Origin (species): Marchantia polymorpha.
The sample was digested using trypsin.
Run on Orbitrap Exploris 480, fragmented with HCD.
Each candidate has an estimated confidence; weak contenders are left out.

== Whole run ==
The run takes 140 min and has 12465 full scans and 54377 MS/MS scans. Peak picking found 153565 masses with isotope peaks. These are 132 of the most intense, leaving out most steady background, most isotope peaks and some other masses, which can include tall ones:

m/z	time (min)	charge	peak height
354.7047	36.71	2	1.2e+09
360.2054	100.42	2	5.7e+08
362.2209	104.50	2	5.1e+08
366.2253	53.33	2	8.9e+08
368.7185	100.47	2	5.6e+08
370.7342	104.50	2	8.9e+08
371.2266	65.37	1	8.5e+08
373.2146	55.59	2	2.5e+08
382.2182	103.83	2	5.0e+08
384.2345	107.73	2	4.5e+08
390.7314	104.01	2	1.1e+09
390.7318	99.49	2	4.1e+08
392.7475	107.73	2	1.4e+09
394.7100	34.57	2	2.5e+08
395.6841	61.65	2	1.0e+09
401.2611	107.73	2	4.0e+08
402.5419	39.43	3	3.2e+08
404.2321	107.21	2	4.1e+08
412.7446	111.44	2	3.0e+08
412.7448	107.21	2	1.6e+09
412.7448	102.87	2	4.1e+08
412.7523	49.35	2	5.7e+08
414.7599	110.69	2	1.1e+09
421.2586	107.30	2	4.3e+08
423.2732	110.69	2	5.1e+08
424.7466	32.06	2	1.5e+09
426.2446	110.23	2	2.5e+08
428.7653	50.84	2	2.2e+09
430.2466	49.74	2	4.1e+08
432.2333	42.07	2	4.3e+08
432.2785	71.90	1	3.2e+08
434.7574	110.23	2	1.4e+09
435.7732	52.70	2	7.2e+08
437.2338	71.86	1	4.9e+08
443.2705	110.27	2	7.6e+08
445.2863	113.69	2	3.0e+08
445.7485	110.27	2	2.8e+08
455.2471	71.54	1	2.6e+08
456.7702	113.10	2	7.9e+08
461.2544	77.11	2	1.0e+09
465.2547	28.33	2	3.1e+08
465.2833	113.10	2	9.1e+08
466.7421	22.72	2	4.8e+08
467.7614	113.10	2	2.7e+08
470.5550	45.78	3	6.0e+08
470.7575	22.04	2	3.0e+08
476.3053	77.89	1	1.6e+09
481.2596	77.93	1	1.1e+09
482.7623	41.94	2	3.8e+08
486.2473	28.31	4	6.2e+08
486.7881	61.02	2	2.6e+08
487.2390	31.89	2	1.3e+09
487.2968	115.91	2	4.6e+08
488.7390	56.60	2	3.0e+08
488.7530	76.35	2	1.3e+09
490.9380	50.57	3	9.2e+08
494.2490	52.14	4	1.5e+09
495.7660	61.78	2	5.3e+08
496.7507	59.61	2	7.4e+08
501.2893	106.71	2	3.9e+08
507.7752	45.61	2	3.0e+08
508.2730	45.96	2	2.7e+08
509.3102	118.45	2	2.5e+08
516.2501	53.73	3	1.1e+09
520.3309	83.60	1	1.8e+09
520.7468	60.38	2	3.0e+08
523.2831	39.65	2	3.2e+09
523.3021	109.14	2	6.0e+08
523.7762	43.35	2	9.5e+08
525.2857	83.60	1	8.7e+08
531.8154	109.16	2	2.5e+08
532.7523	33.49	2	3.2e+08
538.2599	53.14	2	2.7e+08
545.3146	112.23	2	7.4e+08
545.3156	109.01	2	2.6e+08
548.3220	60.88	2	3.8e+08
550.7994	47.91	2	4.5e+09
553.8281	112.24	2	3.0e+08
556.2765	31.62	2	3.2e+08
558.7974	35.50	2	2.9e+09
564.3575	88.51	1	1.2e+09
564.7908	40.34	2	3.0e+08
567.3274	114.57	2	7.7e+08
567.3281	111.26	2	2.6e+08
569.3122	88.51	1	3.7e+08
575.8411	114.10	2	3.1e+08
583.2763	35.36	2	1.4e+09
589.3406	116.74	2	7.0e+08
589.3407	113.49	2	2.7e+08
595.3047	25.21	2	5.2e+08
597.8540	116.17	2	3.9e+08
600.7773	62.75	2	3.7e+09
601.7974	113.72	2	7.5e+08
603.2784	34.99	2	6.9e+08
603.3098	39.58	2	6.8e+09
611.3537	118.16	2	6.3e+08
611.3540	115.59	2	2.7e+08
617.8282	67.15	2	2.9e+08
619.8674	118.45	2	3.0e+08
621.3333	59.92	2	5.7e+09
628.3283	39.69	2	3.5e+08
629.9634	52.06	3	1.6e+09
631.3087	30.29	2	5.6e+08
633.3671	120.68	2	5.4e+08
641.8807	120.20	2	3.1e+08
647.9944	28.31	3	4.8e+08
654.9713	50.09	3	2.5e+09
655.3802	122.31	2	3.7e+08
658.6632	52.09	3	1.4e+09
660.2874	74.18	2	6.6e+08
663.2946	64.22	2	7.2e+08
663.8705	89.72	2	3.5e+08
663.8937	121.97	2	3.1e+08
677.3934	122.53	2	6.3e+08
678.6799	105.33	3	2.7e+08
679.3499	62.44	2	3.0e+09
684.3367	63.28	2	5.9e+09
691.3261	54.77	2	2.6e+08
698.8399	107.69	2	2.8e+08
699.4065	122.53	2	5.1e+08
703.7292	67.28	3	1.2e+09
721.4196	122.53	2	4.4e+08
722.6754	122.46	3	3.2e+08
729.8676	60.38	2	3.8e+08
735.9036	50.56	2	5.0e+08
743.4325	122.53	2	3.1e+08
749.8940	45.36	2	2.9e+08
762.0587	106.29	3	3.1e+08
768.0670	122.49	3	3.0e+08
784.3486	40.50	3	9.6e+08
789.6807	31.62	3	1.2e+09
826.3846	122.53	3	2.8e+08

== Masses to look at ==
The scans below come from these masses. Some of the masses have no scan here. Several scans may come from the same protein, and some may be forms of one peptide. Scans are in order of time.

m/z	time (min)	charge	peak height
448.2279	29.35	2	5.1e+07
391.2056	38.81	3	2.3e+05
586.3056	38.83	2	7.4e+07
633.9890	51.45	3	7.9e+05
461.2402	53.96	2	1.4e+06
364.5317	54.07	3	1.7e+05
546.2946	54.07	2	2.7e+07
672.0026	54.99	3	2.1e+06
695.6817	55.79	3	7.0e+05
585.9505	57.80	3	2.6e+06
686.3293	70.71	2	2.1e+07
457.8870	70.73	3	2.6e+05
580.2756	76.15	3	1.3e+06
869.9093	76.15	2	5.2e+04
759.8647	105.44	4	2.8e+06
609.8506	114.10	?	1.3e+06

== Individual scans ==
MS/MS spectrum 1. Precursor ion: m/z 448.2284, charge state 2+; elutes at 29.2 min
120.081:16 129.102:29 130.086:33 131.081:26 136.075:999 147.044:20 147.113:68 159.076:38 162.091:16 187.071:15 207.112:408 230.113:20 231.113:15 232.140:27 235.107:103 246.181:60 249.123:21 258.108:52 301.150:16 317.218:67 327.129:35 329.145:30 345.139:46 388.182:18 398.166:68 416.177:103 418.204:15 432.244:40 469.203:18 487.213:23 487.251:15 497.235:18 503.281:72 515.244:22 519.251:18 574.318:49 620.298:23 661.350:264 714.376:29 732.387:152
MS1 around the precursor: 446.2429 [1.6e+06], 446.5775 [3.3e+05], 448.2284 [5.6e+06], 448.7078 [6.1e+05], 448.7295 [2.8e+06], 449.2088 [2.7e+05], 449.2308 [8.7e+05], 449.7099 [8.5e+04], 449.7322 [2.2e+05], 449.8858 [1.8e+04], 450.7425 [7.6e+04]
Possible peptides:
* YASAADAVK (confident, 99%)
Protein: QLQ domain-containing protein (Mp_6g01160, A0AAF6BMA9)
Fragment annotation: y1 at 147.11, y2 at 246.18, y3 at 317.22, y4 at 432.24, y5 at 503.28, y6 at 574.32, y7 at 661.35, y8 at 732.39, b2 at 235.11, y1-H2O at 129.10, y1-NH3 at 130.09, y8-H2O at 714.38, a2 at 207.11, int AS-CO at 131.08, int AS at 159.08, int AD at 187.07, int ASA at 230.11, int AAD at 258.11, int ASAA at 301.15, int AADA at 329.15, int SAAD at 345.14, imm(Y) at 136.08

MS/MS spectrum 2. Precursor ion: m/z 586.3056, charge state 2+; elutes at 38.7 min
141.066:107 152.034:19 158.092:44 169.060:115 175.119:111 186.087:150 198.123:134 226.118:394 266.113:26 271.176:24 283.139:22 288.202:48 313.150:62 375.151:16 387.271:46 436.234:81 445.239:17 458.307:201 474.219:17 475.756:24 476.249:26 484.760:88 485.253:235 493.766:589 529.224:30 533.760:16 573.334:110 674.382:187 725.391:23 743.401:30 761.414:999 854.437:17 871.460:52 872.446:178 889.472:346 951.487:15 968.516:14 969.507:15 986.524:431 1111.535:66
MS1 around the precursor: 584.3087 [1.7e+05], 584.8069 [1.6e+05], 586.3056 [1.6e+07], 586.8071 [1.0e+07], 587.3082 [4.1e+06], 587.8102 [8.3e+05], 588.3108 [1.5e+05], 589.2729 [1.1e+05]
Possible peptides:
* ANPQSTDAVLR (confident, 99%)
Protein: QLQ domain-containing protein (Mp_6g01160, A0AAF6BMA9)
Fragment annotation: y1 at 175.12, y2 at 288.20, y3 at 387.27, y4 at 458.31, y5 at 573.33, y6 at 674.38, y7 at 761.41, y8 at 889.47, y8^2+ at 445.24, y9 at 986.52, y9^2+ at 493.77, b2 at 186.09, b3 at 283.14, y2-NH3 at 271.18, y7-H2O at 743.40, y8-H2O at 871.46, y8-NH3 at 872.45, y8-H2O^2+ at 436.23, y9-H2O at 968.52, y9-H2O^2+ at 484.76, y9-NH3^2+ at 485.25, b2-NH3 at 169.06, b3-NH3 at 266.11, a2 at 158.09, int PQ-CO at 198.12, int PQ at 226.12, int PQS at 313.15, int STDA at 375.15, int PQSTD at 529.22

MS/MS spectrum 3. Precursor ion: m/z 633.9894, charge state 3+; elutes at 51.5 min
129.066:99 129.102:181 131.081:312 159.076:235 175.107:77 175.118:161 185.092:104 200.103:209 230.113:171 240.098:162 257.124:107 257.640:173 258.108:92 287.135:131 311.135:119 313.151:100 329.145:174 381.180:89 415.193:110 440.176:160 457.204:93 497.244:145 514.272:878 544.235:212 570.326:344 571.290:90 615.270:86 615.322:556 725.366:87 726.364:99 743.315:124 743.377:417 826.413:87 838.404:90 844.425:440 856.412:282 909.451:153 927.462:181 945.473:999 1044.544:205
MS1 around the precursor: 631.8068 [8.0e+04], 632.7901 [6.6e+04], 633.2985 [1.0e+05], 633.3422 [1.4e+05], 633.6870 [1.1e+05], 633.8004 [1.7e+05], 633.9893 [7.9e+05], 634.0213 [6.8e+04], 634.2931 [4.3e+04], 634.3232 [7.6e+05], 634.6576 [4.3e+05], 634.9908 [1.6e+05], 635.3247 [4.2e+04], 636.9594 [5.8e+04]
Possible peptides:
* SAQQEAQLVTTQTPQNR (confident, 99%)
Protein: QLQ domain-containing protein (Mp_6g01160, A0AAF6BMA9)
Fragment annotation: y1 at 175.12, y4 at 514.27, y4^2+ at 257.64, y5 at 615.32, y6 at 743.38, y7 at 844.43, y8 at 945.47, y9 at 1044.54, b2 at 159.08, b3 at 287.14, b4 at 415.19, b5 at 544.24, b6 at 615.27, b8 at 856.41, y4-NH3 at 497.24, y6-H2O at 725.37, y7-H2O at 826.41, y8-H2O at 927.46, b8-H2O at 838.40, a2 at 131.08, int AQ at 200.10, int TQ at 230.11, int QE-H2O at 240.10, int QQ at 257.12, int QE at 258.11, int QEA-H2O at 311.14, int QEA at 329.15, int AQQE at 457.20

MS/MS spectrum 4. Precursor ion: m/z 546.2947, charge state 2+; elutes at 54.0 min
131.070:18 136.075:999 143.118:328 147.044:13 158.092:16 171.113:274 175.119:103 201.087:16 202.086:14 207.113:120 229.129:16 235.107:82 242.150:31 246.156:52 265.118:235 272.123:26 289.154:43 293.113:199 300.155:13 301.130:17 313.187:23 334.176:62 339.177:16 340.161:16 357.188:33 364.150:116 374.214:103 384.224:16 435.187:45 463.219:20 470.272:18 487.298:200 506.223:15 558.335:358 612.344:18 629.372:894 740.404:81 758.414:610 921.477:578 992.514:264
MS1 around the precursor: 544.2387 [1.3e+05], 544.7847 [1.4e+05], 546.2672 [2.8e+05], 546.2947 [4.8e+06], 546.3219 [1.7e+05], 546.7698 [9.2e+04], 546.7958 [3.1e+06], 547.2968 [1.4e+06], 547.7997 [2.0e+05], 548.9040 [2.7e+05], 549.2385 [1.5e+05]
Possible peptides:
* VAYEAALQAR (confident, 99%)
Protein: QLQ domain-containing protein (Mp_6g01160, A0AAF6BMA9)
Fragment annotation: y1 at 175.12, y2 at 246.16, y3 at 374.21, y4 at 487.30, y5 at 558.34, y6 at 629.37, y7 at 758.41, y8 at 921.48, y9 at 992.51, b2 at 171.11, b3 at 334.18, b4 at 463.22, y1-NH3 at 158.09, y2-NH3 at 229.13, y3-NH3 at 357.19, y4-NH3 at 470.27, y6-NH3 at 612.34, y7-H2O at 740.40, a2 at 143.12, int EA at 201.09, int AY-CO at 207.11, int AY at 235.11, int LQ at 242.15, int YE-CO at 265.12, int EAA at 272.12, int YE at 293.11, int ALQ at 313.19, int AYE at 364.15, int AALQ at 384.22, int AYEA at 435.19, imm(Y) at 136.08

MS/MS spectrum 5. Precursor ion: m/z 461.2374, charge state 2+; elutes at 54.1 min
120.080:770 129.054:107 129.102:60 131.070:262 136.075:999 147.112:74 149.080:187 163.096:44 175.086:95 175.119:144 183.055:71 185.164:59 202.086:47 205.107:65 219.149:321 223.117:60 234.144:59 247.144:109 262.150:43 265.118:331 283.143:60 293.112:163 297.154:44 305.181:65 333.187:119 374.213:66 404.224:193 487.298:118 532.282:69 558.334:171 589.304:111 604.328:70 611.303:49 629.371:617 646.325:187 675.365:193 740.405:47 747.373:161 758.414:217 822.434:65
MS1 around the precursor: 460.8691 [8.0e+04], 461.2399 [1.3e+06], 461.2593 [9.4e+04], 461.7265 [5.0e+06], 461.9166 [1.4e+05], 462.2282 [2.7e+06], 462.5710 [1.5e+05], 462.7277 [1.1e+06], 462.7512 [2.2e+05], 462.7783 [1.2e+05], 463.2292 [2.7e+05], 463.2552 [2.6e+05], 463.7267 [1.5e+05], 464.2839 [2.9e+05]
Against scan 4, the neutral mass is about 170.11 Da lighter. Recurring here: that scan's y1, y3, y4, y5, y6 and y7. Shifted by that mass: scan 4's b4 to 293.11 (b2 here).
Possible peptides:
* YEAALQAR (probable, 90%)
Protein: QLQ domain-containing protein (Mp_6g01160, A0AAF6BMA9)
Fragment annotation: y1 at 175.12, y3 at 374.21, y4 at 487.30, y5 at 558.33, y6 at 629.37, y7 at 758.41, b2 at 293.11, b7 at 747.37, y7-H2O at 740.41, a2 at 265.12, imm(Y) at 136.08

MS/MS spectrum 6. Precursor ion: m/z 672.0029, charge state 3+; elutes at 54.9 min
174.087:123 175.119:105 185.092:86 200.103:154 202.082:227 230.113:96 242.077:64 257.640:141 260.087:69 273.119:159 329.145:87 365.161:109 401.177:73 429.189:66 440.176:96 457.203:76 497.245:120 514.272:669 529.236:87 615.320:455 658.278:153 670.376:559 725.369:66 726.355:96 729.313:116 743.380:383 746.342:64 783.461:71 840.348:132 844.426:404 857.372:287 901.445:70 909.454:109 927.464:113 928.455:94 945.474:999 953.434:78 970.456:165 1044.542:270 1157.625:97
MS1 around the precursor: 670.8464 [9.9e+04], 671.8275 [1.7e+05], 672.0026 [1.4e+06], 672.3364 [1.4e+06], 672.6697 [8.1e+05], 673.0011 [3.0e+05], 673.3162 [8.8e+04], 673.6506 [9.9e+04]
Against scan 3, this peptide measures about 114.04 Da heavier. The peaks in common include that scan's y1, y4, y4^2+, y5, y6, y7, y8 and y9. Shifted by that mass: that scan's b2 to 273.12 (b3 here), b3 to 401.18 (b4 here), b4 to 529.24 (b5 here), b5 to 658.28 (b6 here), b6 to 729.31 (b7 here).
Possible peptides:
* NSAQQEAQLVTTQTPQNR (confident, 99%)
Protein: QLQ domain-containing protein (Mp_6g01160, A0AAF6BMA9)
Fragment annotation: y1 at 175.12, y4 at 514.27, y4^2+ at 257.64, y5 at 615.32, y6 at 743.38, y7 at 844.43, y8 at 945.47, y9 at 1044.54, y10 at 1157.63, b2 at 202.08, b3 at 273.12, b4 at 401.18, b5 at 529.24, b6 at 658.28, b7 at 729.31, b8 at 857.37, b9 at 970.46, y4-NH3 at 497.25, y6-H2O at 725.37, y6-NH3 at 726.36, y8-H2O at 927.46, y8-NH3 at 928.46, b8-NH3 at 840.35, b9-NH3 at 953.43, a2 at 174.09, int AQ at 200.10, int TQ at 230.11, int QEA at 329.15, int AQQE at 457.20

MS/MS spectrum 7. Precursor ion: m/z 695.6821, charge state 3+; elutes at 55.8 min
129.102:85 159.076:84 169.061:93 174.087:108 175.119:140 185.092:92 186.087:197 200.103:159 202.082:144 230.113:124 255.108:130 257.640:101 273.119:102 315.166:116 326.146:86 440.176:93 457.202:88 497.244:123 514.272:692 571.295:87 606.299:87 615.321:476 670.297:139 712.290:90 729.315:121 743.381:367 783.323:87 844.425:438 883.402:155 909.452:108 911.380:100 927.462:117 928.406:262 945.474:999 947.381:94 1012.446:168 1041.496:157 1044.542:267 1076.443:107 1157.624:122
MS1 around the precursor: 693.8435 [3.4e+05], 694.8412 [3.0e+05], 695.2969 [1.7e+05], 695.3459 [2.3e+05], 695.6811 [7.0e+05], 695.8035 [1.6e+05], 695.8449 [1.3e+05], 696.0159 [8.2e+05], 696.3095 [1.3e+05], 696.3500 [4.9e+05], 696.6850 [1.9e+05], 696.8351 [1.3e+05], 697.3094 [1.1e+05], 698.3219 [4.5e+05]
Compared with scan 6, the neutral mass is about 71.04 Da heavier. Recurring here: scan 6's y4, y4^2+, y5, y6, y7, y8, y9 and y10. Shifted by that mass: scan 6's b2 to 273.12 (b3 here), b6 to 729.32 (b7 here), b8 to 928.41 (b9 here), b9 to 1041.50 (b10 here).
Possible peptides:
* ANSAQQEAQLVTTQTPQNR (confident, 99%)
Protein: QLQ domain-containing protein (Mp_6g01160, A0AAF6BMA9)
Fragment annotation: y1 at 175.12, y4 at 514.27, y4^2+ at 257.64, y5 at 615.32, y6 at 743.38, y7 at 844.43, y8 at 945.47, y9 at 1044.54, y10 at 1157.62, b2 at 186.09, b3 at 273.12, b7 at 729.32, b9 at 928.41, b10 at 1041.50, y4-NH3 at 497.24, y8-H2O at 927.46, b2-NH3 at 169.06, b3-H2O at 255.11, b4-H2O at 326.15, b7-NH3 at 712.29, b8-NH3 at 783.32, b9-NH3 at 911.38, int SA at 159.08, int NS-CO at 174.09, int AQ at 200.10, int NS at 202.08, int TQ at 230.11, int AQQE at 457.20

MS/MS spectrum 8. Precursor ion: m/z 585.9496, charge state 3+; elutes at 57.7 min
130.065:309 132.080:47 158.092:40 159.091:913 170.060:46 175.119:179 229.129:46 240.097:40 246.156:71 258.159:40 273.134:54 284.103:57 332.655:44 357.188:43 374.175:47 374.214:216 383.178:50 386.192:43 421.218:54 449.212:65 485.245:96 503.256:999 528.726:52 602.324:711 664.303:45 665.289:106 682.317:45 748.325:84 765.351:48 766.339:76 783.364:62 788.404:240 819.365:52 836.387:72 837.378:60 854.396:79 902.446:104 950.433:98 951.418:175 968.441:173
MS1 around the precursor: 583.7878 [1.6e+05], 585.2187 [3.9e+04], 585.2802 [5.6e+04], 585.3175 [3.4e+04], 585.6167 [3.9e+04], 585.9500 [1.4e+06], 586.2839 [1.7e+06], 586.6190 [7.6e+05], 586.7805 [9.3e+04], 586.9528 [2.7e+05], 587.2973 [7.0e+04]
Possible peptides:
* QSLHTDTANWVEQAR (confident, 99%)
Protein: QLQ domain-containing protein (Mp_6g01160, A0AAF6BMA9)
Fragment annotation: y1 at 175.12, y2 at 246.16, y3 at 374.21, y4 at 503.26, y5 at 602.32, y6 at 788.40, y7 at 902.45, b6 at 682.32, b7 at 783.36, b8 at 854.40, b9 at 968.44, y1-NH3 at 158.09, y2-NH3 at 229.13, y3-NH3 at 357.19, y4-H2O at 485.25, y6-NH3^2+ at 386.19, b4-NH3 at 449.21, b6-H2O at 664.30, b6-NH3 at 665.29, b6-H2O^2+ at 332.66, b7-H2O at 765.35, b7-NH3 at 766.34, b7-H2O^2+ at 383.18, b8-H2O at 836.39, b8-NH3 at 837.38, b9-H2O at 950.43, b9-NH3 at 951.42, imm(W) at 159.09

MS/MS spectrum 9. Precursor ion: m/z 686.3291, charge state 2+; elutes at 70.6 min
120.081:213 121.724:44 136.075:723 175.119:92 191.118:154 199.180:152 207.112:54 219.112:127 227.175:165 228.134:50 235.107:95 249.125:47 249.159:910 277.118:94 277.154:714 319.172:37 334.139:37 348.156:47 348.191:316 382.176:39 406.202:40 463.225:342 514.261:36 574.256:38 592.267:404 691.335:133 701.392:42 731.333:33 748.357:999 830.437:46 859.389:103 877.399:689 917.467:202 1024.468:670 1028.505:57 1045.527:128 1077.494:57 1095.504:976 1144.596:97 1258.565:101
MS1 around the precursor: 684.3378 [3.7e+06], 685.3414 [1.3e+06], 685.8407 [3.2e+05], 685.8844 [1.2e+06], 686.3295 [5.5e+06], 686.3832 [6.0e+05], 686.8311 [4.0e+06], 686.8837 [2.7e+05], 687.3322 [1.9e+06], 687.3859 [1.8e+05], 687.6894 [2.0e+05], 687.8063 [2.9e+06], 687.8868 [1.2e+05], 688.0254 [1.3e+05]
Possible peptides:
* LYAFEGVEGSSGR (confident, 99%)
Protein: QLQ domain-containing protein (Mp_6g01160, A0AAF6BMA9)
Fragment annotation: y1 at 175.12, y3 at 319.17, y4 at 406.20, y5 at 463.23, y6 at 592.27, y7 at 691.34, y8 at 748.36, y9 at 877.40, y10 at 1024.47, y11 at 1095.50, y12 at 1258.57, b2 at 277.15, b3 at 348.19, y6-H2O at 574.26, y8-NH3 at 731.33, y9-H2O at 859.39, y11-H2O at 1077.49, a2 at 249.16, int AF-CO at 191.12, int YA-CO at 207.11, int AF at 219.11, int YA at 235.11, int FE-CO at 249.13, int FE at 277.12, int FEG at 334.14, int AFE at 348.16, int YAF at 382.18, imm(F) at 120.08, imm(Y) at 136.08

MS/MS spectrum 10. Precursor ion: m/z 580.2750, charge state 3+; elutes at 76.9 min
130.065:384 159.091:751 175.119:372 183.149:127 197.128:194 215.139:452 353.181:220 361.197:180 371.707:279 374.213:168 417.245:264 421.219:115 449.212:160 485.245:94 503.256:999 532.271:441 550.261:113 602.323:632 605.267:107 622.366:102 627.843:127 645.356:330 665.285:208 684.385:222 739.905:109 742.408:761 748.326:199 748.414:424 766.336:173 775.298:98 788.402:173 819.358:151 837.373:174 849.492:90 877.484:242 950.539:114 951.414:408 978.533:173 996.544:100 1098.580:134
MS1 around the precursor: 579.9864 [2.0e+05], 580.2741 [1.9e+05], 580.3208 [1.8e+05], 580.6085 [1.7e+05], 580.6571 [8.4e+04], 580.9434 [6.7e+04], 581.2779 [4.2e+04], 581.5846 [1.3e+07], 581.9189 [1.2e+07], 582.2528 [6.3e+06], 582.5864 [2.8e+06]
Against scan 8, this peptide measures about 17.02 Da lighter. The peaks in common include that scan's y1, y3, y4, y5 and y6. Moved by the same mass: scan 8's b6 to 665.29, b7 to 766.34, b8 to 837.37, b9 to 951.41.
Possible peptides:
* [Gln->pyro-Glu]-QSLHTDTANWVEQAR (confident, 99%)
Protein: QLQ domain-containing protein (Mp_6g01160, A0AAF6BMA9)
Fragment annotation: y1 at 175.12, y3 at 374.21, y4 at 503.26, y5 at 602.32, y6 at 788.40, b4 at 449.21, b5 at 550.26, b6 at 665.29, b7 at 766.34, b8 at 837.37, b9 at 951.41, y4-H2O at 485.25, b7-H2O at 748.33, b8-H2O at 819.36, a4 at 421.22, imm(W) at 159.09
Looks chimeric with: ELQLRPSATPLDLER [z=3] - y3 at 417.25, y4 at 532.27, y5 at 645.36, y6 at 742.41, b9 at 996.54, y10 at 1098.58

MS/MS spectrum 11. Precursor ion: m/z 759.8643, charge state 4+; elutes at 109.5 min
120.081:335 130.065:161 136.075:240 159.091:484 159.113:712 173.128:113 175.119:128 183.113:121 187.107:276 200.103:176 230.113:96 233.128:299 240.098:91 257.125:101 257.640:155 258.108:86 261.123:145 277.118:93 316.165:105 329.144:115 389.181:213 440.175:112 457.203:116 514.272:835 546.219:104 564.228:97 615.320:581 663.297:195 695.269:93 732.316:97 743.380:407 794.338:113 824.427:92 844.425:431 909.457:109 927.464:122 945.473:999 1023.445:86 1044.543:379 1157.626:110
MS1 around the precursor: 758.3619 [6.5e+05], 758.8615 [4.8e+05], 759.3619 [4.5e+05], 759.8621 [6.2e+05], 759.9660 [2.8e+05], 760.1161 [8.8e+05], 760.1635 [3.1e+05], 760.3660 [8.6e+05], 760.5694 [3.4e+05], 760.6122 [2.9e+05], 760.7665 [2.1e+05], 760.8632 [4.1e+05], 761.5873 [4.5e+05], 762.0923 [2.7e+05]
Against scan 7, the neutral mass is about 951.40 Da heavier. Recurring here: that scan's y4, y4^2+, y5, y6, y7, y8, y9 and y10.
Possible peptides:
* VSFEEAMSAANSAQQEAQLVTTQTPQNR (probable, 90%)
Protein: QLQ domain-containing protein (Mp_6g01160, A0AAF6BMA9)
Fragment annotation: y1 at 175.12, y4 at 514.27, y4^2+ at 257.64, y5 at 615.32, y6 at 743.38, y7 at 844.43, y8 at 945.47, y9 at 1044.54, y10 at 1157.63, b2 at 187.11, b6 at 663.30, b7 at 794.34, b10 at 1023.45, y8-H2O at 927.46, b3-H2O at 316.17, a2 at 159.11, int AQ at 200.10, int TQ at 230.11, int QE-H2O at 240.10, int QQ at 257.13, int QE at 258.11, int FE at 277.12, int QEA at 329.14, int AQQE at 457.20, imm(F) at 120.08

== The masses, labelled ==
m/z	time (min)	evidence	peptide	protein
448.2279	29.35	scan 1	YASAADAVK	QLQ domain-containing protein (A0AAF6BMA9)
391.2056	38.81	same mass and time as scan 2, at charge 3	ANPQSTDAVLR	QLQ domain-containing protein (A0AAF6BMA9)
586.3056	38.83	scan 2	ANPQSTDAVLR	QLQ domain-containing protein (A0AAF6BMA9)
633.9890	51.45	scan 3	SAQQEAQLVTTQTPQNR	QLQ domain-containing protein (A0AAF6BMA9)
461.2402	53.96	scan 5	YEAALQAR	QLQ domain-containing protein (A0AAF6BMA9)
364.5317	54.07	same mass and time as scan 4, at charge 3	VAYEAALQAR	QLQ domain-containing protein (A0AAF6BMA9)
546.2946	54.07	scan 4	VAYEAALQAR	QLQ domain-containing protein (A0AAF6BMA9)
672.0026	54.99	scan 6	NSAQQEAQLVTTQTPQNR	QLQ domain-containing protein (A0AAF6BMA9)
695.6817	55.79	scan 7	ANSAQQEAQLVTTQTPQNR	QLQ domain-containing protein (A0AAF6BMA9)
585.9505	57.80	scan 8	QSLHTDTANWVEQAR	QLQ domain-containing protein (A0AAF6BMA9)
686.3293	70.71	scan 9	LYAFEGVEGSSGR	QLQ domain-containing protein (A0AAF6BMA9)
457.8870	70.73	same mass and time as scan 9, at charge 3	LYAFEGVEGSSGR	QLQ domain-containing protein (A0AAF6BMA9)
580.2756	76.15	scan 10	[Gln->pyro-Glu]-QSLHTDTANWVEQAR	QLQ domain-containing protein (A0AAF6BMA9)
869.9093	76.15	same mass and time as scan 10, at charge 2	[Gln->pyro-Glu]-QSLHTDTANWVEQAR	QLQ domain-containing protein (A0AAF6BMA9)
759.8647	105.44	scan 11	VSFEEAMSAANSAQQEAQLVTTQTPQNR	QLQ domain-containing protein (A0AAF6BMA9)
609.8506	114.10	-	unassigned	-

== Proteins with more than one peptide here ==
- Scans 1, 2, 3, 4, 5, 6, 7, 8, 9, 10 and 11: 10 peptides of QLQ domain-containing protein (Mp_6g01160, A0AAF6BMA9). These scans cover residues 396-438, 446-454, 469-491 and 530-540 of its 1051 residues.